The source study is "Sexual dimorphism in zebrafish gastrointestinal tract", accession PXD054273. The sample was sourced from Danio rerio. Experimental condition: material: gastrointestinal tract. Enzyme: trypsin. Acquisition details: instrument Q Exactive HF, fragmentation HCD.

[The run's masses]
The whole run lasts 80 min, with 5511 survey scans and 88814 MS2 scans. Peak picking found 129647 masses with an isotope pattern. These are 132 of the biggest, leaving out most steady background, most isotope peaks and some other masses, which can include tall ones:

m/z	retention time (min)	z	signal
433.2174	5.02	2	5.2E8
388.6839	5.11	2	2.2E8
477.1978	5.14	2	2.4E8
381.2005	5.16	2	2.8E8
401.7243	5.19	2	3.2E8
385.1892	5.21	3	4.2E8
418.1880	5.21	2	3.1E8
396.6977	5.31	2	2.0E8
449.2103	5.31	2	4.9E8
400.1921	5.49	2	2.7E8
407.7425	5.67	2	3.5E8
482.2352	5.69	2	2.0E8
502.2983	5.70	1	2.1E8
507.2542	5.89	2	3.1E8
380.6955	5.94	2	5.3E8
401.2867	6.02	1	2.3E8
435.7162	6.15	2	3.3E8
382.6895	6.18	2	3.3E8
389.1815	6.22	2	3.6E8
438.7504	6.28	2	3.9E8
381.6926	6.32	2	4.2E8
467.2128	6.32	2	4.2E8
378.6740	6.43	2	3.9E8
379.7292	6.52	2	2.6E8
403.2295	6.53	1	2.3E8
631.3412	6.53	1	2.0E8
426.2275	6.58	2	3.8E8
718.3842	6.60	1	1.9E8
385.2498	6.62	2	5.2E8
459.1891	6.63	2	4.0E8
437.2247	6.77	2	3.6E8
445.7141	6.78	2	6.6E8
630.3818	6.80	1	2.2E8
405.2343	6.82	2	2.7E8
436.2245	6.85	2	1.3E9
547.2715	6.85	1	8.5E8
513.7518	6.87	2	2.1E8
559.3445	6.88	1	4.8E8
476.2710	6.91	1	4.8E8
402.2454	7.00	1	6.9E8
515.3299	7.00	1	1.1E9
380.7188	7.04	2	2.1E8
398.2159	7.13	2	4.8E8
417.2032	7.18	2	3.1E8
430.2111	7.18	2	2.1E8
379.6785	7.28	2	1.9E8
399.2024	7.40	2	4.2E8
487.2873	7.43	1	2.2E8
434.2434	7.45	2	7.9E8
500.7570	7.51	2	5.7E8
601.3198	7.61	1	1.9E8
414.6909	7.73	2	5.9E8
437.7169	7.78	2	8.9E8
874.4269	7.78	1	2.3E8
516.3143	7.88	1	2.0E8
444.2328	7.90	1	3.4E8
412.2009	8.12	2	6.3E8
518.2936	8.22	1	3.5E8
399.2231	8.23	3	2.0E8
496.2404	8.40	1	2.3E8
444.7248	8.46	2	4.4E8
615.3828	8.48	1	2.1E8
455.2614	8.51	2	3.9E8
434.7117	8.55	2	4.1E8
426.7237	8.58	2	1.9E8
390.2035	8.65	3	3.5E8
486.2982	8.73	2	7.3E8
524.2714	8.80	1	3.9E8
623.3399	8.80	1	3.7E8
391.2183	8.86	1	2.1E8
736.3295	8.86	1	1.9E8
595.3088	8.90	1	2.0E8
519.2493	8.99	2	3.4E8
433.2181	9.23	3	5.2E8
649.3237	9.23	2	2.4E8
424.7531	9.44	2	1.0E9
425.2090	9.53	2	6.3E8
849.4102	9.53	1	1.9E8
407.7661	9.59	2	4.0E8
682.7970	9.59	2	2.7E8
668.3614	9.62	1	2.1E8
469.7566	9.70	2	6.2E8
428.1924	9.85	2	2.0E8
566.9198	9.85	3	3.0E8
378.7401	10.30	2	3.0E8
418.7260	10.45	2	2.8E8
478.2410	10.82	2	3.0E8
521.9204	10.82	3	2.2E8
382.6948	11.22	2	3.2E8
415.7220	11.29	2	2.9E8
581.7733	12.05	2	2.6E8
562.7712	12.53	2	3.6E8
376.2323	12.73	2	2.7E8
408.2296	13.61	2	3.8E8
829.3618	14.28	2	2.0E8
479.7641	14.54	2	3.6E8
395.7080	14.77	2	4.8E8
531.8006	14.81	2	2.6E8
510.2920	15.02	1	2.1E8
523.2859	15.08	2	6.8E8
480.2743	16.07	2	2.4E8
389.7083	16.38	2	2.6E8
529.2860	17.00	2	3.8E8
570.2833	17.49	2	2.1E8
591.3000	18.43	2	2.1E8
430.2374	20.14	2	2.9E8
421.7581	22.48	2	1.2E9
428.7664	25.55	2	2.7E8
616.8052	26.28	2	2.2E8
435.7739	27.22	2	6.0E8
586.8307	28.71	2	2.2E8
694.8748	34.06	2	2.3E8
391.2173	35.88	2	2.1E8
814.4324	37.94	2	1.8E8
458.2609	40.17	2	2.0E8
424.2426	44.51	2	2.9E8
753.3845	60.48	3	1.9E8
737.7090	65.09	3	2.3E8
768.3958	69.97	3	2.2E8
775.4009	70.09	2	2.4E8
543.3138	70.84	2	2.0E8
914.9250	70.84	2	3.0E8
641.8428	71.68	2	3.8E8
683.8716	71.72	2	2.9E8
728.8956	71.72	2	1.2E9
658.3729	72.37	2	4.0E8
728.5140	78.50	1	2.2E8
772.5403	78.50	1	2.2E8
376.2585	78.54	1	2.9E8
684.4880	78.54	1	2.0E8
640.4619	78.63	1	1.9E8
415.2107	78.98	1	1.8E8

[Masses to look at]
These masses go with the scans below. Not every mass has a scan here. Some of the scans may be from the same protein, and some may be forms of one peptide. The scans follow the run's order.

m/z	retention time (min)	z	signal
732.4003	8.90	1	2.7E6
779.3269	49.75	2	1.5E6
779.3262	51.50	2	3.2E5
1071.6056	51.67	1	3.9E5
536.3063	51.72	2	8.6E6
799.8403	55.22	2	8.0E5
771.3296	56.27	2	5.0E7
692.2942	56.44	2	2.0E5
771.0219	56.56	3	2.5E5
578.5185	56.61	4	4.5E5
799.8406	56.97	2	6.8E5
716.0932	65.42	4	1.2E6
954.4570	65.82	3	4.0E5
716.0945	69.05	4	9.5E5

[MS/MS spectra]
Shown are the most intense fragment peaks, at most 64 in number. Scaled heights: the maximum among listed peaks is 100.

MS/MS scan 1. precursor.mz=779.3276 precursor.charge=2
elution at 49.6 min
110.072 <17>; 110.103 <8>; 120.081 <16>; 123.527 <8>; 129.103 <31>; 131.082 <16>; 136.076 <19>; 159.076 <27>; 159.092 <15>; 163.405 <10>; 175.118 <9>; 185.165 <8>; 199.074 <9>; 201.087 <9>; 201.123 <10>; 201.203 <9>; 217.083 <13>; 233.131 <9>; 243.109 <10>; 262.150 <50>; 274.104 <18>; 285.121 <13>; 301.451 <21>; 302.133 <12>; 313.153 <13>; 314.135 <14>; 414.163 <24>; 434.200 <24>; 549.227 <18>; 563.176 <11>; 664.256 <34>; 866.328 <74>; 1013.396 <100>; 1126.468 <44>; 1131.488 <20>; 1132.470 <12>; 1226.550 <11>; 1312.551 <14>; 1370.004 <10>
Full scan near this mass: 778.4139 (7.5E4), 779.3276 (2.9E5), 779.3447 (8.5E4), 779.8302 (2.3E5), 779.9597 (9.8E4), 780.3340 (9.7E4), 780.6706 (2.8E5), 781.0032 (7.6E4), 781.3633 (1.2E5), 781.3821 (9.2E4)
Call: SASGELFW[Oxidation]DDGDSR
P(correct): 90%
From: Sucrase-isomaltase, intestinal (si, A0AC58HWA7)
Peak identities:
110.072 <17> "none"; 110.103 <8> "none"; 120.081 <16> "F immonium"; 123.527 <8> "none"; 129.103 <31> "none"; 131.082 <16> "a2"; 136.076 <19> "none"; 159.076 <27> "b2"; 159.092 <15> "W immonium"; 163.405 <10> "none"; 175.118 <9> "y1"; 185.165 <8> "none"; 199.074 <9> "none"; 201.087 <9> "none"; 201.123 <10> "none"; 201.203 <9> "none"; 217.083 <13> "none"; 233.131 <9> "none"; 243.109 <10> "none"; 262.150 <50> "y2"; 274.104 <18> "internal SGE"; 285.121 <13> "b4-H2O"; 301.451 <21> "none"; 302.133 <12> "none"; 313.153 <13> "none"; 314.135 <14> "none"; 414.163 <24> "b5-H2O"; 434.200 <24> "y4"; 549.227 <18> "y5"; 563.176 <11> "none"; 664.256 <34> "y6"; 866.328 <74> "y7"; 1013.396 <100> "y8"; 1126.468 <44> "y9"; 1131.488 <20> "none"; 1132.470 <12> "none"; 1226.550 <11> "none"; 1312.551 <14> "y11"; 1370.004 <10> "none"

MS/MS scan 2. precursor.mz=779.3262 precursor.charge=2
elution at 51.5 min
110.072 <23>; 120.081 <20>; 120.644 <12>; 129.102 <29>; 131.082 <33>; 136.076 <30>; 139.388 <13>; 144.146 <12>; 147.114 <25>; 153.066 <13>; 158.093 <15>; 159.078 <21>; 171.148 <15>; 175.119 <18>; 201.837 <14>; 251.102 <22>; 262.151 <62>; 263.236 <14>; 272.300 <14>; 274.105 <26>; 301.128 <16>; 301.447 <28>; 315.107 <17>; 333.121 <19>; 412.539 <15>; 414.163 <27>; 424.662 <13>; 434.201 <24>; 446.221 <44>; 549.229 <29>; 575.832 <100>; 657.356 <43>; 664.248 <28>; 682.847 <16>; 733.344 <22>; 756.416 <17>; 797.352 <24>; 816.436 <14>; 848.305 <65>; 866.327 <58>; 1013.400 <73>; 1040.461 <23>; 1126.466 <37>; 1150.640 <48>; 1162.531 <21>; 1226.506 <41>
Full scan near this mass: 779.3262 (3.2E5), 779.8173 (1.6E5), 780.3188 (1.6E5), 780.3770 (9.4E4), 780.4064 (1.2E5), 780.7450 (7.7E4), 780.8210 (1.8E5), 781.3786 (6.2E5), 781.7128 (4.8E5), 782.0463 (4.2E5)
Same precursor as scan 1, but 2 min later. The peaks in common include scan 1's b2, y1, y2, y4, y5, y6, y7 and y8.
Call: SASGELFW[Oxidation]DDGDSR
P(correct): 90%
From: Sucrase-isomaltase, intestinal (si, A0AC58HWA7)
Peak identities:
110.072 <23> "none"; 120.081 <20> "F immonium"; 120.644 <12> "none"; 129.102 <29> "none"; 131.082 <33> "a2"; 136.076 <30> "none"; 139.388 <13> "none"; 144.146 <12> "none"; 147.114 <25> "none"; 153.066 <13> "none"; 158.093 <15> "y1-NH3"; 159.078 <21> "b2"; 171.148 <15> "none"; 175.119 <18> "y1"; 201.837 <14> "none"; 251.102 <22> "none"; 262.151 <62> "y2"; 263.236 <14> "none"; 272.300 <14> "none"; 274.105 <26> "internal SGE"; 301.128 <16> "none"; 301.447 <28> "none"; 315.107 <17> "none"; 333.121 <19> "none"; 412.539 <15> "none"; 414.163 <27> "b5-H2O"; 424.662 <13> "y7-H2O²⁺"; 434.201 <24> "y4"; 446.221 <44> "none"; 549.229 <29> "y5"; 575.832 <100> "none"; 657.356 <43> "none"; 664.248 <28> "y6"; 682.847 <16> "none"; 733.344 <22> "none"; 756.416 <17> "none"; 797.352 <24> "none"; 816.436 <14> "none"; 848.305 <65> "none"; 866.327 <58> "y7"; 1013.400 <73> "y8"; 1040.461 <23> "none"; 1126.466 <37> "none"; 1150.640 <48> "none"; 1162.531 <21> "none"; 1226.506 <41> "none"

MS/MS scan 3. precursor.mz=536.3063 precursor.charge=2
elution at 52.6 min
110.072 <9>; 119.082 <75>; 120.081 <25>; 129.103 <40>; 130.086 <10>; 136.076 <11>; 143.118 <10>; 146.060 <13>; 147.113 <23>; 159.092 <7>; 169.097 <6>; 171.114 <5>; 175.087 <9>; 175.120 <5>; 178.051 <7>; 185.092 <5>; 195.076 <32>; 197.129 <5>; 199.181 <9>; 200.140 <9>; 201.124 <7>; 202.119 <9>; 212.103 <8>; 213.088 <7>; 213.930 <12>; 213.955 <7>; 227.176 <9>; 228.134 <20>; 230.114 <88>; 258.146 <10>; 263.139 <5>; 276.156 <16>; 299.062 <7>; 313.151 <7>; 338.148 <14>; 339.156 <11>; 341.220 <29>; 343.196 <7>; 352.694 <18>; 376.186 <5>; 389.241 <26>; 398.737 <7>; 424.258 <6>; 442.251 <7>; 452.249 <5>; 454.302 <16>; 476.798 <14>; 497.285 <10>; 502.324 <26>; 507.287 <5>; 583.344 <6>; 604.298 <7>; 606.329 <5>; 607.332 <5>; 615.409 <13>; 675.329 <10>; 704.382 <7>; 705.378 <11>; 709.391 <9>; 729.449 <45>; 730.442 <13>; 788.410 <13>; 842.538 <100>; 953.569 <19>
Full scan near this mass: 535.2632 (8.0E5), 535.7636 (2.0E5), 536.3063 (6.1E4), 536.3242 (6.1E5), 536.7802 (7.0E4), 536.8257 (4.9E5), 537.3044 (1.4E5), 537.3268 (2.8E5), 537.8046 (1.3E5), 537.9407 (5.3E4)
Call: GLIIALDDNK
P(correct): 90%
From: Sucrase-isomaltase, intestinal (si, A0AC58HWA7)
Peak identities:
110.072 <9> "none"; 119.082 <75> "none"; 120.081 <25> "none"; 129.103 <40> "y1-H2O"; 130.086 <10> "y1-NH3"; 136.076 <11> "none"; 143.118 <10> "a2"; 146.060 <13> "none"; 147.113 <23> "y1"; 159.092 <7> "none"; 169.097 <6> "none"; 171.114 <5> "b2"; 175.087 <9> "none"; 175.120 <5> "none"; 178.051 <7> "none"; 185.092 <5> "none"; 195.076 <32> "none"; 197.129 <5> "none"; 199.181 <9> "none"; 200.140 <9> "none"; 201.124 <7> "none"; 202.119 <9> "none"; 212.103 <8> "none"; 213.088 <7> "none"; 213.930 <12> "none"; 213.955 <7> "none"; 227.176 <9> "none"; 228.134 <20> "none"; 230.114 <88> "none"; 258.146 <10> "none"; 263.139 <5> "none"; 276.156 <16> "none"; 299.062 <7> "none"; 313.151 <7> "none"; 338.148 <14> "none"; 339.156 <11> "none"; 341.220 <29> "none"; 343.196 <7> "none"; 352.694 <18> "none"; 376.186 <5> "y3"; 389.241 <26> "none"; 398.737 <7> "none"; 424.258 <6> "none"; 442.251 <7> "y8-H2O²⁺"; 452.249 <5> "none"; 454.302 <16> "none"; 476.798 <14> "none"; 497.285 <10> "none"; 502.324 <26> "none"; 507.287 <5> "none"; 583.344 <6> "none"; 604.298 <7> "y5"; 606.329 <5> "none"; 607.332 <5> "none"; 615.409 <13> "none"; 675.329 <10> "y6"; 704.382 <7> "none"; 705.378 <11> "none"; 709.391 <9> "none"; 729.449 <45> "none"; 730.442 <13> "none"; 788.410 <13> "y7"; 842.538 <100> "none"; 953.569 <19> "none"

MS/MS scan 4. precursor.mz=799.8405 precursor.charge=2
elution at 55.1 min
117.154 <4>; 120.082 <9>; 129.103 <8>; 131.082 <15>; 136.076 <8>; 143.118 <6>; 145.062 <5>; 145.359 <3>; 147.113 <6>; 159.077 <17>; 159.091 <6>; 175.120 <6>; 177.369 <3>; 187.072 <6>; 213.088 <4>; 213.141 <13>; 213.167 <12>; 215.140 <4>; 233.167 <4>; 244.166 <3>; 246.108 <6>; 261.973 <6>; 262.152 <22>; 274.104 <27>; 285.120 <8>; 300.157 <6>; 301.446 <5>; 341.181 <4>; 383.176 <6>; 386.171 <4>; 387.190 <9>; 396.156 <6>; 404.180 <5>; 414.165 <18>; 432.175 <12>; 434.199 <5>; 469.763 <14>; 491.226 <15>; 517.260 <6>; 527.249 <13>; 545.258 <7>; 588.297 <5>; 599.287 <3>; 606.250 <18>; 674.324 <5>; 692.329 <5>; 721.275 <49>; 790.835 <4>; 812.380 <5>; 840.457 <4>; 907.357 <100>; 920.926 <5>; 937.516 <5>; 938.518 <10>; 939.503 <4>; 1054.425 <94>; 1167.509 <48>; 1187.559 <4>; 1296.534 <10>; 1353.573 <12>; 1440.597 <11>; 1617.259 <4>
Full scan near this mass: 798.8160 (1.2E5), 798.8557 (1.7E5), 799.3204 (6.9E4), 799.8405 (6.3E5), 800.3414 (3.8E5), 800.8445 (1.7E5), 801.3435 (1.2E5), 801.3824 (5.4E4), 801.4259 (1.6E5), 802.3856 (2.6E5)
Compared with scan 1, this peptide measures about 41.03 Da heavier. The peaks in common include that scan's b2, y1 and y2. Shifted by that mass: that scan's y7 to 907.357, y8 to 1054.425, y9 to 1167.509, y11 to 1353.573.
Call: SASGELFWDDGD[Carbamidomethyl]SR
P(correct): 80%
Could also be: SASGELFWDD[Carbamidomethyl]GDSR 5%
Too few site-determining ions to place the modification firmly.
From: Sucrase-isomaltase, intestinal (si, A0AC58HWA7)
Peak identities for the leading candidate:
117.154 <4> "none"; 120.082 <9> "F immonium"; 129.103 <8> "none"; 131.082 <15> "a2"; 136.076 <8> "none"; 143.118 <6> "none"; 145.062 <5> "internal SG"; 145.359 <3> "none"; 147.113 <6> "none"; 159.077 <17> "b2"; 159.091 <6> "W immonium"; 175.120 <6> "y1"; 177.369 <3> "none"; 187.072 <6> "internal GE"; 213.088 <4> "none"; 213.141 <13> "none"; 213.167 <12> "none"; 215.140 <4> "none"; 233.167 <4> "none"; 244.166 <3> "none"; 246.108 <6> "b3"; 261.973 <6> "none"; 262.152 <22> "y2"; 274.104 <27> "internal SGE"; 285.120 <8> "b4-H2O"; 300.157 <6> "internal GEL"; 301.446 <5> "none"; 341.181 <4> "none"; 383.176 <6> "none"; 386.171 <4> "none"; 387.190 <9> "internal SGEL"; 396.156 <6> "none"; 404.180 <5> "a5"; 414.165 <18> "b5-H2O"; 432.175 <12> "b5"; 434.199 <5> "y3"; 469.763 <14> "none"; 491.226 <15> "y4"; 517.260 <6> "a6"; 527.249 <13> "b6-H2O"; 545.258 <7> "b6"; 588.297 <5> "none"; 599.287 <3> "none"; 606.250 <18> "y5"; 674.324 <5> "b7-H2O"; 692.329 <5> "b7"; 721.275 <49> "y6"; 790.835 <4> "parent-H2O²⁺"; 812.380 <5> "none"; 840.457 <4> "none"; 907.357 <100> "y7"; 920.926 <5> "none"; 937.516 <5> "none"; 938.518 <10> "none"; 939.503 <4> "none"; 1054.425 <94> "y8"; 1167.509 <48> "y9"; 1187.559 <4> "none"; 1296.534 <10> "y10"; 1353.573 <12> "y11"; 1440.597 <11> "y12"; 1617.259 <4> "none"

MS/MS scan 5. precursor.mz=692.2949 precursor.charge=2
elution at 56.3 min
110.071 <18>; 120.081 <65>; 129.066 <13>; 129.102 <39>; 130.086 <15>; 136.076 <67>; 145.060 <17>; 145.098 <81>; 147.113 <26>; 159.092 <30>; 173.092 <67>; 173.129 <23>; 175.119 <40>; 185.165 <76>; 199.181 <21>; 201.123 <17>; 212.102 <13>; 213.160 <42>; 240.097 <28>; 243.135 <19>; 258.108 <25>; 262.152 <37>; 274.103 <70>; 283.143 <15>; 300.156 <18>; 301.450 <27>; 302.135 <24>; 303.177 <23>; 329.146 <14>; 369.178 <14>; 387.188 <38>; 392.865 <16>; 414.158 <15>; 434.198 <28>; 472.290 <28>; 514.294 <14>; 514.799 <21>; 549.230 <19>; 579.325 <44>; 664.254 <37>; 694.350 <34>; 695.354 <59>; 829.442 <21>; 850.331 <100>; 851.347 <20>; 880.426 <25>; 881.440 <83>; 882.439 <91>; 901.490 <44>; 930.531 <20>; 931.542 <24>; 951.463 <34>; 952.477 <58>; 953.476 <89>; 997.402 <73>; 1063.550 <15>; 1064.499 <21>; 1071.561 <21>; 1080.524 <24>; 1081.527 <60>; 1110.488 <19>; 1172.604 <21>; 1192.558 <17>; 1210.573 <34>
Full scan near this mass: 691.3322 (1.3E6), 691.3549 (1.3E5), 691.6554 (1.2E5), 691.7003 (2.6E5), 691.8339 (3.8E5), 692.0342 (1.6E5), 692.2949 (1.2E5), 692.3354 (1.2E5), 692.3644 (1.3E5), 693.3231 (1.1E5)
Relative to scan 2, the neutral mass is about 174.06 Da lighter. The peaks in common include scan 2's y1, y2, y4, y5 and y6.
Call: SGELFWDDGDSR
P(correct): 99%
From: Sucrase-isomaltase, intestinal (si, A0AC58HWA7)
Peak identities:
110.071 <18> "none"; 120.081 <65> "F immonium"; 129.066 <13> "none"; 129.102 <39> "none"; 130.086 <15> "none"; 136.076 <67> "none"; 145.060 <17> "b2"; 145.098 <81> "none"; 147.113 <26> "none"; 159.092 <30> "W immonium"; 173.092 <67> "none"; 173.129 <23> "none"; 175.119 <40> "y1"; 185.165 <76> "none"; 199.181 <21> "none"; 201.123 <17> "none"; 212.102 <13> "none"; 213.160 <42> "none"; 240.097 <28> "none"; 243.135 <19> "none"; 258.108 <25> "none"; 262.152 <37> "y2"; 274.103 <70> "b3"; 283.143 <15> "none"; 300.156 <18> "internal GEL"; 301.450 <27> "none"; 302.135 <24> "none"; 303.177 <23> "none"; 329.146 <14> "none"; 369.178 <14> "b4-H2O"; 387.188 <38> "b4"; 392.865 <16> "none"; 414.158 <15> "none"; 434.198 <28> "y4"; 472.290 <28> "none"; 514.294 <14> "none"; 514.799 <21> "none"; 549.230 <19> "y5"; 579.325 <44> "none"; 664.254 <37> "y6"; 694.350 <34> "none"; 695.354 <59> "none"; 829.442 <21> "none"; 850.331 <100> "y7"; 851.347 <20> "none"; 880.426 <25> "none"; 881.440 <83> "none"; 882.439 <91> "none"; 901.490 <44> "none"; 930.531 <20> "none"; 931.542 <24> "none"; 951.463 <34> "none"; 952.477 <58> "none"; 953.476 <89> "none"; 997.402 <73> "y8"; 1063.550 <15> "none"; 1064.499 <21> "none"; 1071.561 <21> "none"; 1080.524 <24> "none"; 1081.527 <60> "none"; 1110.488 <19> "y9"; 1172.604 <21> "none"; 1192.558 <17> "none"; 1210.573 <34> "none"

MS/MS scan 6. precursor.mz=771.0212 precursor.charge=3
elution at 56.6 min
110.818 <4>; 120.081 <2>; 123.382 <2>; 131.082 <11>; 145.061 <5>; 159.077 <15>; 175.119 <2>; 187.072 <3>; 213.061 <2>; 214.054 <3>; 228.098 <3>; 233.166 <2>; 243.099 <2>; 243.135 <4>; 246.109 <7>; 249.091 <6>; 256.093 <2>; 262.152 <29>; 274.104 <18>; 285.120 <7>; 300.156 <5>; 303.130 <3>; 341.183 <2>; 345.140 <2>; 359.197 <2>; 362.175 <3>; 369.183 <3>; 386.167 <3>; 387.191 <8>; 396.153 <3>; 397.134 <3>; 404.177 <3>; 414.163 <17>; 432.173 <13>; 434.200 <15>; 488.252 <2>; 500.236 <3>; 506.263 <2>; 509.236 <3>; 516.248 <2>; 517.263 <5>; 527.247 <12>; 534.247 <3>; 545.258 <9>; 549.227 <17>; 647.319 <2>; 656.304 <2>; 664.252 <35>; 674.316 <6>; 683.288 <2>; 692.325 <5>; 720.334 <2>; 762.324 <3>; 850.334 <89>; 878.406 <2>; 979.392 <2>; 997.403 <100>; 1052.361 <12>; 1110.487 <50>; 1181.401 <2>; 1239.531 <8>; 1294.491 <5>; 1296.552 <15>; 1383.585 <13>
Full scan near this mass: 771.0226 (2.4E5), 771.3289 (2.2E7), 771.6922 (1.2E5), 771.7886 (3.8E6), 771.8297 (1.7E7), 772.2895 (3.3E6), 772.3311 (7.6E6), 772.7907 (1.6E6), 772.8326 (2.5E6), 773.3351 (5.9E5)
Compared with scan 5, this peptide measures about 927.47 Da heavier. Recurring here: scan 5's y1, y2, y4, y5, y6, y7, y8 and y9.
Call: IALDDNKSASGELFWDDGDSR
P(correct): 98%
From: Sucrase-isomaltase, intestinal (si, A0AC58HWA7)
Peak identities:
110.818 <4> "none"; 120.081 <2> "F immonium"; 123.382 <2> "none"; 131.082 <11> "internal SA-CO"; 145.061 <5> "internal SG"; 159.077 <15> "internal SA"; 175.119 <2> "y1"; 187.072 <3> "internal GE"; 213.061 <2> "none"; 214.054 <3> "none"; 228.098 <3> "internal SAS-H2O"; 233.166 <2> "none"; 243.099 <2> "none"; 243.135 <4> "internal EL"; 246.109 <7> "internal SAS"; 249.091 <6> "none"; 256.093 <2> "internal SGE-H2O"; 262.152 <29> "y2"; 274.104 <18> "internal SGE"; 285.120 <7> "none"; 300.156 <5> "internal ALD"; 303.130 <3> "internal SASG"; 341.183 <2> "none"; 345.140 <2> "internal ASGE"; 359.197 <2> "none"; 362.175 <3> "none"; 369.183 <3> "none"; 386.167 <3> "none"; 387.191 <8> "internal SGEL"; 396.153 <3> "none"; 397.134 <3> "none"; 404.177 <3> "none"; 414.163 <17> "none"; 432.173 <13> "none"; 434.200 <15> "y4"; 488.252 <2> "none"; 500.236 <3> "none"; 506.263 <2> "none"; 509.236 <3> "none"; 516.248 <2> "none"; 517.263 <5> "none"; 527.247 <12> "none"; 534.247 <3> "none"; 545.258 <9> "none"; 549.227 <17> "y5"; 647.319 <2> "none"; 656.304 <2> "none"; 664.252 <35> "y6"; 674.316 <6> "none"; 683.288 <2> "y12-H2O²⁺"; 692.325 <5> "none"; 720.334 <2> "none"; 762.324 <3> "y14-H2O²⁺"; 850.334 <89> "y7"; 878.406 <2> "none"; 979.392 <2> "y8-H2O"; 997.403 <100> "y8"; 1052.361 <12> "none"; 1110.487 <50> "y9"; 1181.401 <2> "none"; 1239.531 <8> "y10"; 1294.491 <5> "none"; 1296.552 <15> "y11"; 1383.585 <13> "y12"

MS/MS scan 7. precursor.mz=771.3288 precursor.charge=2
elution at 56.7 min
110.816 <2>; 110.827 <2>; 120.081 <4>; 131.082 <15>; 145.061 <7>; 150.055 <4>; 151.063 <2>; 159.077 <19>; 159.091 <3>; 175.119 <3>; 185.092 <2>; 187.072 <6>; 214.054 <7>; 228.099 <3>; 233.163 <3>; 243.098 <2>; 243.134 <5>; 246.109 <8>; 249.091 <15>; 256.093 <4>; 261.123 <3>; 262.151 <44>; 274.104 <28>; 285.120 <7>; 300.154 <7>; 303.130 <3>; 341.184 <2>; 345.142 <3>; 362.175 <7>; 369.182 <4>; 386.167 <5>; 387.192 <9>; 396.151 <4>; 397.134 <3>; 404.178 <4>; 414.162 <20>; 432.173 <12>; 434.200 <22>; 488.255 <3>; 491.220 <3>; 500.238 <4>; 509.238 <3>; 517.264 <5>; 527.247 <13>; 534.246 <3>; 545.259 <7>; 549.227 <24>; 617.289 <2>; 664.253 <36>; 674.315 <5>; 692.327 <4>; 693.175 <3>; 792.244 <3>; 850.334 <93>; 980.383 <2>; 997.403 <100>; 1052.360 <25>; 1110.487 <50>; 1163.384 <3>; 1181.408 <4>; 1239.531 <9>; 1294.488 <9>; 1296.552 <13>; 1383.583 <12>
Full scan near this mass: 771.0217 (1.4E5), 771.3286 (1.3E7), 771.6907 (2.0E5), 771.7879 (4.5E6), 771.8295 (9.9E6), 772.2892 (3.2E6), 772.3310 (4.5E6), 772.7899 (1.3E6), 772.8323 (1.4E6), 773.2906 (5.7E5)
Against scan 2, this peptide measures about 15.99 Da lighter. Shared peaks include that scan's b2, y1, y2, y4, y5 and y6. Shifted by that mass: that scan's y7 to 850.334, y8 to 997.403.
Call: SASGELFWDDGDSR
P(correct): 99%
From: Sucrase-isomaltase, intestinal (si, A0AC58HWA7)
Peak identities:
110.816 <2> "none"; 110.827 <2> "none"; 120.081 <4> "F immonium"; 131.082 <15> "a2"; 145.061 <7> "internal SG"; 150.055 <4> "none"; 151.063 <2> "none"; 159.077 <19> "b2"; 159.091 <3> "W immonium"; 175.119 <3> "y1"; 185.092 <2> "none"; 187.072 <6> "internal GE"; 214.054 <7> "none"; 228.099 <3> "b3-H2O"; 233.163 <3> "none"; 243.098 <2> "none"; 243.134 <5> "internal EL"; 246.109 <8> "b3"; 249.091 <15> "none"; 256.093 <4> "internal SGE-H2O"; 261.123 <3> "none"; 262.151 <44> "y2"; 274.104 <28> "internal SGE"; 285.120 <7> "b4-H2O"; 300.154 <7> "internal GEL"; 303.130 <3> "b4"; 341.184 <2> "none"; 345.142 <3> "internal ASGE"; 362.175 <7> "none"; 369.182 <4> "none"; 386.167 <5> "none"; 387.192 <9> "none"; 396.151 <4> "none"; 397.134 <3> "none"; 404.178 <4> "a5"; 414.162 <20> "b5-H2O"; 432.173 <12> "b5"; 434.200 <22> "y4"; 488.255 <3> "none"; 491.220 <3> "none"; 500.238 <4> "none"; 509.238 <3> "none"; 517.264 <5> "a6"; 527.247 <13> "b6-H2O"; 534.246 <3> "none"; 545.259 <7> "b6"; 549.227 <24> "y5"; 617.289 <2> "none"; 664.253 <36> "y6"; 674.315 <5> "b7-H2O"; 692.327 <4> "b7"; 693.175 <3> "none"; 792.244 <3> "none"; 850.334 <93> "y7"; 980.383 <2> "y8-NH3"; 997.403 <100> "y8"; 1052.360 <25> "none"; 1110.487 <50> "y9"; 1163.384 <3> "none"; 1181.408 <4> "none"; 1239.531 <9> "y10"; 1294.488 <9> "none"; 1296.552 <13> "y11"; 1383.583 <12> "y12"

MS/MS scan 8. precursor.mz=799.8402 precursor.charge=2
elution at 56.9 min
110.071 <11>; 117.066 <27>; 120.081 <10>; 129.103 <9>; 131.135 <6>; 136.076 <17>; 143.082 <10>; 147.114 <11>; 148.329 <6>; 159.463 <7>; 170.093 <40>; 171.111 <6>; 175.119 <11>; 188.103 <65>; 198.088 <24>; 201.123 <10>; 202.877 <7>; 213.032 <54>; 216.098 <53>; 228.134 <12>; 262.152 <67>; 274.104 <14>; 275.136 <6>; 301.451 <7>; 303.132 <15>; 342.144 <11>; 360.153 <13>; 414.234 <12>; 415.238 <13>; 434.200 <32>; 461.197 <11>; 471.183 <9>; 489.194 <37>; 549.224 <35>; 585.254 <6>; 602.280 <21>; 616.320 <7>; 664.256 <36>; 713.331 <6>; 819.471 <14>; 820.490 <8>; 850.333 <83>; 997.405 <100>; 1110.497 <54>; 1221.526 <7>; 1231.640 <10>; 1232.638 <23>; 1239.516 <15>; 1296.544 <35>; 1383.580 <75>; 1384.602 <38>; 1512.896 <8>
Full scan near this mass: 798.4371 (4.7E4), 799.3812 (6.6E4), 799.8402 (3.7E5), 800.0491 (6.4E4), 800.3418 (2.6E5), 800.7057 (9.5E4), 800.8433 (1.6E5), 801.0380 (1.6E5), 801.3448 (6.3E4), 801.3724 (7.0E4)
Relative to scan 7, this peptide measures about 57.02 Da heavier. Recurring here: that scan's y5, y6, y7, y8, y9, y10, y11 and y12. Moved by the same mass: scan 7's b2 to 216.098, b3 to 303.132, b4 to 360.153, b5 to 489.194, b6 to 602.280.
Call: [Carbamidomethyl]-SASGELFWDDGDSR
P(correct): 70%
Could also be: something else 30%
From: Sucrase-isomaltase, intestinal (si, A0AC58HWA7), if the peptide is right
Peak identities:
110.071 <11> "none"; 117.066 <27> "a1"; 120.081 <10> "F immonium"; 129.103 <9> "none"; 131.135 <6> "none"; 136.076 <17> "none"; 143.082 <10> "none"; 147.114 <11> "none"; 148.329 <6> "none"; 159.463 <7> "none"; 170.093 <40> "none"; 171.111 <6> "none"; 175.119 <11> "y1"; 188.103 <65> "a2"; 198.088 <24> "b2-H2O"; 201.123 <10> "none"; 202.877 <7> "none"; 213.032 <54> "none"; 216.098 <53> "b2"; 228.134 <12> "none"; 262.152 <67> "y2"; 274.104 <14> "internal SGE"; 275.136 <6> "a3"; 301.451 <7> "none"; 303.132 <15> "b3"; 342.144 <11> "b4-H2O"; 360.153 <13> "b4"; 414.234 <12> "none"; 415.238 <13> "none"; 434.200 <32> "y4"; 461.197 <11> "a5"; 471.183 <9> "b5-H2O"; 489.194 <37> "b5"; 549.224 <35> "y5"; 585.254 <6> "none"; 602.280 <21> "b6"; 616.320 <7> "none"; 664.256 <36> "y6"; 713.331 <6> "none"; 819.471 <14> "none"; 820.490 <8> "none"; 850.333 <83> "y7"; 997.405 <100> "y8"; 1110.497 <54> "y9"; 1221.526 <7> "y10-H2O"; 1231.640 <10> "none"; 1232.638 <23> "none"; 1239.516 <15> "y10"; 1296.544 <35> "y11"; 1383.580 <75> "y12"; 1384.602 <38> "none"; 1512.896 <8> "none"

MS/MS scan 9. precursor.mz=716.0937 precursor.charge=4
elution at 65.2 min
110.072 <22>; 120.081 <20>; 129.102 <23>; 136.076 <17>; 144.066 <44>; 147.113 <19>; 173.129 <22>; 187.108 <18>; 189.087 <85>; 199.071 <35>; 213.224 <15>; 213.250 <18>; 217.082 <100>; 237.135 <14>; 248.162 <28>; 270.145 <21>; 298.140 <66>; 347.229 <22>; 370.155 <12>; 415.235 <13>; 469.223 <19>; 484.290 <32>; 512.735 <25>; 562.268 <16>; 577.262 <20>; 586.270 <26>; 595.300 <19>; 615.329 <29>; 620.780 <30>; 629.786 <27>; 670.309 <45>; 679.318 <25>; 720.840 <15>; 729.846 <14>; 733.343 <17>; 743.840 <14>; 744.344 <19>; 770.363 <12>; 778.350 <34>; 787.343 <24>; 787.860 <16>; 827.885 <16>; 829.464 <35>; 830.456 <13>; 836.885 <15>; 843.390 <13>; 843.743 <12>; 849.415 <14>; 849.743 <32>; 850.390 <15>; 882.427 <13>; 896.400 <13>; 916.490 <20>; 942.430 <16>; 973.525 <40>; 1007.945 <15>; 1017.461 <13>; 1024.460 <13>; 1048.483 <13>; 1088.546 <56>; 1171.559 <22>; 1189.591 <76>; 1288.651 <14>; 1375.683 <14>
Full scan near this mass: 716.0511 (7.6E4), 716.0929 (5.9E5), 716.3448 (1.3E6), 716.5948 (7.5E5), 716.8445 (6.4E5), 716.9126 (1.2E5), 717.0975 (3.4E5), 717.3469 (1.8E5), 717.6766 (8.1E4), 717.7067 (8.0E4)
Call: DTVSSGNHIHYQFSVTDGSLTMHVTK
P(correct): 99%
From: Sucrase-isomaltase, intestinal (si, A0AC58HWA7)
Peak identities:
110.072 <22> "H immonium"; 120.081 <20> "F immonium"; 129.102 <23> "y1-H2O"; 136.076 <17> "Y immonium"; 144.066 <44> "none"; 147.113 <19> "y1"; 173.129 <22> "none"; 187.108 <18> "internal VS"; 189.087 <85> "a2"; 199.071 <35> "b2-H2O"; 213.224 <15> "none"; 213.250 <18> "none"; 217.082 <100> "b2"; 237.135 <14> "internal HV"; 248.162 <28> "y2"; 270.145 <21> "none"; 298.140 <66> "b3-H2O"; 347.229 <22> "y3"; 370.155 <12> "internal TMH"; 415.235 <13> "y7²⁺"; 469.223 <19> "internal TMHV"; 484.290 <32> "y4"; 512.735 <25> "none"; 562.268 <16> "none"; 577.262 <20> "none"; 586.270 <26> "none"; 595.300 <19> "y11²⁺"; 615.329 <29> "y5"; 620.780 <30> "none"; 629.786 <27> "none"; 670.309 <45> "b12²⁺"; 679.318 <25> "none"; 720.840 <15> "none"; 729.846 <14> "none"; 733.343 <17> "none"; 743.840 <14> "b13²⁺"; 744.344 <19> "b13²⁺ 13C"; 770.363 <12> "none"; 778.350 <34> "b14-H2O²⁺"; 787.343 <24> "none"; 787.860 <16> "none"; 827.885 <16> "b15-H2O²⁺"; 829.464 <35> "y7"; 830.456 <13> "none"; 836.885 <15> "b15²⁺"; 843.390 <13> "none"; 843.743 <12> "none"; 849.415 <14> "y23³⁺"; 849.743 <32> "y23³⁺ 13C"; 850.390 <15> "none"; 882.427 <13> "y24³⁺"; 896.400 <13> "none"; 916.490 <20> "y8"; 942.430 <16> "none"; 973.525 <40> "y9"; 1007.945 <15> "b19-H2O²⁺"; 1017.461 <13> "none"; 1024.460 <13> "none"; 1048.483 <13> "b10"; 1088.546 <56> "y10"; 1171.559 <22> "none"; 1189.591 <76> "y11"; 1288.651 <14> "y12"; 1375.683 <14> "y13"

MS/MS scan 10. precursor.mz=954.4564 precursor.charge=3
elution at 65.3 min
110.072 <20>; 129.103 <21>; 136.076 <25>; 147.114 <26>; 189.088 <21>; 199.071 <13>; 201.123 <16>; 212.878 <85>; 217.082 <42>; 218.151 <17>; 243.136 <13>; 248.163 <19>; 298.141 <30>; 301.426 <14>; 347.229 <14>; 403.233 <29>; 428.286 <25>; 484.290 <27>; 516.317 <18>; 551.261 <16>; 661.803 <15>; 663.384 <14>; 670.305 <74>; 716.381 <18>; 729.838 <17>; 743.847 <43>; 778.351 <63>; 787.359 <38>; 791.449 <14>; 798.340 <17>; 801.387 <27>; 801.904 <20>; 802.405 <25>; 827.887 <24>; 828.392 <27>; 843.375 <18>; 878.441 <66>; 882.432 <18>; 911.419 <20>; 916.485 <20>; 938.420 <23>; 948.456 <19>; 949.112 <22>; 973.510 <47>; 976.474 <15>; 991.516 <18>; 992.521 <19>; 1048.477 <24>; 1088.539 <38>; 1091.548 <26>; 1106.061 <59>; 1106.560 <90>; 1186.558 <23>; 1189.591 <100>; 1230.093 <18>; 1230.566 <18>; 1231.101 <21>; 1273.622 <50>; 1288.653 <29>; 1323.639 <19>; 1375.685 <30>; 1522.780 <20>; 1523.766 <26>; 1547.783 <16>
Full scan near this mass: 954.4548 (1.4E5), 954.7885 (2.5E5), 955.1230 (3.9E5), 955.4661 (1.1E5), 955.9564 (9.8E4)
The same neutral mass as scan 9, in a different charge state and at about the same time. The peaks in common include scan 9's y4, y8, y9, y10, y11, y12, y13 and y24³⁺.
Call: DTVSSGNHIHYQFSVTDGSLTMHVTK
P(correct): 99%
From: Sucrase-isomaltase, intestinal (si, A0AC58HWA7)
Peak identities:
110.072 <20> "H immonium"; 129.103 <21> "y1-H2O"; 136.076 <25> "Y immonium"; 147.114 <26> "y1"; 189.088 <21> "a2"; 199.071 <13> "b2-H2O"; 201.123 <16> "internal TV"; 212.878 <85> "none"; 217.082 <42> "b2"; 218.151 <17> "none"; 243.136 <13> "none"; 248.163 <19> "y2"; 298.141 <30> "b3-H2O"; 301.426 <14> "none"; 347.229 <14> "y3"; 403.233 <29> "none"; 428.286 <25> "none"; 484.290 <27> "y4"; 516.317 <18> "none"; 551.261 <16> "none"; 661.803 <15> "b12-NH3²⁺"; 663.384 <14> "none"; 670.305 <74> "b12²⁺"; 716.381 <18> "y6"; 729.838 <17> "none"; 743.847 <43> "b13²⁺"; 778.351 <63> "b14-H2O²⁺"; 787.359 <38> "b14²⁺"; 791.449 <14> "none"; 798.340 <17> "b8"; 801.387 <27> "none"; 801.904 <20> "none"; 802.405 <25> "none"; 827.887 <24> "b15-H2O²⁺"; 828.392 <27> "b15-NH3²⁺"; 843.375 <18> "none"; 878.441 <66> "none"; 882.432 <18> "y24³⁺"; 911.419 <20> "b9"; 916.485 <20> "y8"; 938.420 <23> "none"; 948.456 <19> "parent-H2O³⁺"; 949.112 <22> "none"; 973.510 <47> "y9"; 976.474 <15> "none"; 991.516 <18> "none"; 992.521 <19> "none"; 1048.477 <24> "b10"; 1088.539 <38> "y10"; 1091.548 <26> "none"; 1106.061 <59> "none"; 1106.560 <90> "none"; 1186.558 <23> "y21²⁺"; 1189.591 <100> "y11"; 1230.093 <18> "y22²⁺"; 1230.566 <18> "none"; 1231.101 <21> "none"; 1273.622 <50> "y23²⁺"; 1288.653 <29> "y12"; 1323.639 <19> "none"; 1375.685 <30> "y13"; 1522.780 <20> "y14"; 1523.766 <26> "none"; 1547.783 <16> "none"

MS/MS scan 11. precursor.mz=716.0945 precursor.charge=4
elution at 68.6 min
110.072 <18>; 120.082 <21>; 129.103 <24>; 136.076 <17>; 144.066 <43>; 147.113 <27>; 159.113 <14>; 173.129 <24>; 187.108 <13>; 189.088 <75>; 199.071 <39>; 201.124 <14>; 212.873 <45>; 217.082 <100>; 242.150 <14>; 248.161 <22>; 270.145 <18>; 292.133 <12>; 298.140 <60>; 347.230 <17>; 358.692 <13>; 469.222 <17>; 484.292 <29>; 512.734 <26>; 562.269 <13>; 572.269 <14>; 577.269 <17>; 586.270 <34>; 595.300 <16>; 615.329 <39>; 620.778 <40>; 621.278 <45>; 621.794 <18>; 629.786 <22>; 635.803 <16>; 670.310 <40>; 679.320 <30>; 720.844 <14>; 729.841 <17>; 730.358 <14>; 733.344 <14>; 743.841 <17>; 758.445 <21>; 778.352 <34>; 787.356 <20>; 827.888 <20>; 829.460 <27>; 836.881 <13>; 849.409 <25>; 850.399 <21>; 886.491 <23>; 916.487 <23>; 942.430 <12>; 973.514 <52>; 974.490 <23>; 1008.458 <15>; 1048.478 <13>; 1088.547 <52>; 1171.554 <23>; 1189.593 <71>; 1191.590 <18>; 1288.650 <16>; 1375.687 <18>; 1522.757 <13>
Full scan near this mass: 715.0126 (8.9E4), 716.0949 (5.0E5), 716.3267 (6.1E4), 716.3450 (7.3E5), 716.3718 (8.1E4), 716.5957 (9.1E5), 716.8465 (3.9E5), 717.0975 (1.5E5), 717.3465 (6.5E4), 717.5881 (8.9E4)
The same neutral mass as scan 10, at another charge, but 3 min later. Shared peaks include that scan's y4, y8, y9, y10, y11, y12, y13 and y14.
Call: DTVSSGNHIHYQFSVTDGSLTMHVTK
P(correct): 99%
From: Sucrase-isomaltase, intestinal (si, A0AC58HWA7)
Peak identities:
110.072 <18> "H immonium"; 120.082 <21> "F immonium"; 129.103 <24> "y1-H2O"; 136.076 <17> "Y immonium"; 144.066 <43> "none"; 147.113 <27> "y1"; 159.113 <14> "internal VS-CO"; 173.129 <24> "internal TV-CO"; 187.108 <13> "internal VS"; 189.088 <75> "a2"; 199.071 <39> "b2-H2O"; 201.124 <14> "internal TV"; 212.873 <45> "none"; 217.082 <100> "b2"; 242.150 <14> "none"; 248.161 <22> "y2"; 270.145 <18> "none"; 292.133 <12> "none"; 298.140 <60> "b3-H2O"; 347.230 <17> "y3"; 358.692 <13> "y6²⁺"; 469.222 <17> "internal TMHV"; 484.292 <29> "y4"; 512.734 <26> "none"; 562.269 <13> "none"; 572.269 <14> "none"; 577.269 <17> "none"; 586.270 <34> "none"; 595.300 <16> "y11²⁺"; 615.329 <39> "y5"; 620.778 <40> "none"; 621.278 <45> "none"; 621.794 <18> "none"; 629.786 <22> "none"; 635.803 <16> "none"; 670.310 <40> "b12²⁺"; 679.320 <30> "none"; 720.844 <14> "none"; 729.841 <17> "none"; 730.358 <14> "none"; 733.344 <14> "none"; 743.841 <17> "b13²⁺"; 758.445 <21> "none"; 778.352 <34> "b14-H2O²⁺"; 787.356 <20> "b14²⁺"; 827.888 <20> "b15-H2O²⁺"; 829.460 <27> "y7"; 836.881 <13> "b15²⁺"; 849.409 <25> "y23³⁺"; 850.399 <21> "none"; 886.491 <23> "none"; 916.487 <23> "y8"; 942.430 <12> "none"; 973.514 <52> "y9"; 974.490 <23> "none"; 1008.458 <15> "none"; 1048.478 <13> "b10"; 1088.547 <52> "y10"; 1171.554 <23> "none"; 1189.593 <71> "y11"; 1191.590 <18> "none"; 1288.650 <16> "y12"; 1375.687 <18> "y13"; 1522.757 <13> "y14"

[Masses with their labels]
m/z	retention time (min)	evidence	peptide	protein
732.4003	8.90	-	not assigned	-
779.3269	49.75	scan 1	SASGELFW[Oxidation]DDGDSR	Sucrase-isomaltase, intestinal (A0AC58HWA7)
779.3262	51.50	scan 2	SASGELFW[Oxidation]DDGDSR	Sucrase-isomaltase, intestinal (A0AC58HWA7)
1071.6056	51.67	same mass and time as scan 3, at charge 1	GLIIALDDNK	Sucrase-isomaltase, intestinal (A0AC58HWA7)
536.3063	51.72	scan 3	GLIIALDDNK	Sucrase-isomaltase, intestinal (A0AC58HWA7)
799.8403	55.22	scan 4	SASGELFWDDGD[Carbamidomethyl]SR (site uncertain)	Sucrase-isomaltase, intestinal (A0AC58HWA7)
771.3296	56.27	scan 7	SASGELFWDDGDSR	Sucrase-isomaltase, intestinal (A0AC58HWA7)
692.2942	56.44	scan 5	SGELFWDDGDSR	Sucrase-isomaltase, intestinal (A0AC58HWA7)
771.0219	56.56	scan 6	IALDDNKSASGELFWDDGDSR	Sucrase-isomaltase, intestinal (A0AC58HWA7)
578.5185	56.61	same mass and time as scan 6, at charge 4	IALDDNKSASGELFWDDGDSR	Sucrase-isomaltase, intestinal (A0AC58HWA7)
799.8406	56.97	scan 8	[Carbamidomethyl]-SASGELFWDDGDSR (uncertain)	Sucrase-isomaltase, intestinal (A0AC58HWA7), if the peptide is right
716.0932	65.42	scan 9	DTVSSGNHIHYQFSVTDGSLTMHVTK	Sucrase-isomaltase, intestinal (A0AC58HWA7)
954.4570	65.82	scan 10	DTVSSGNHIHYQFSVTDGSLTMHVTK	Sucrase-isomaltase, intestinal (A0AC58HWA7)
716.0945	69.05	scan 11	DTVSSGNHIHYQFSVTDGSLTMHVTK	Sucrase-isomaltase, intestinal (A0AC58HWA7)

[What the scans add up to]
- Scans 1, 2, 3, 4, 5, 6, 7, 9, 10 and 11: 5 peptides of Sucrase-isomaltase, intestinal (si, A0AC58HWA7). These scans cover residues 802-851 of its 1809 residues. Scan 8 may belong here too.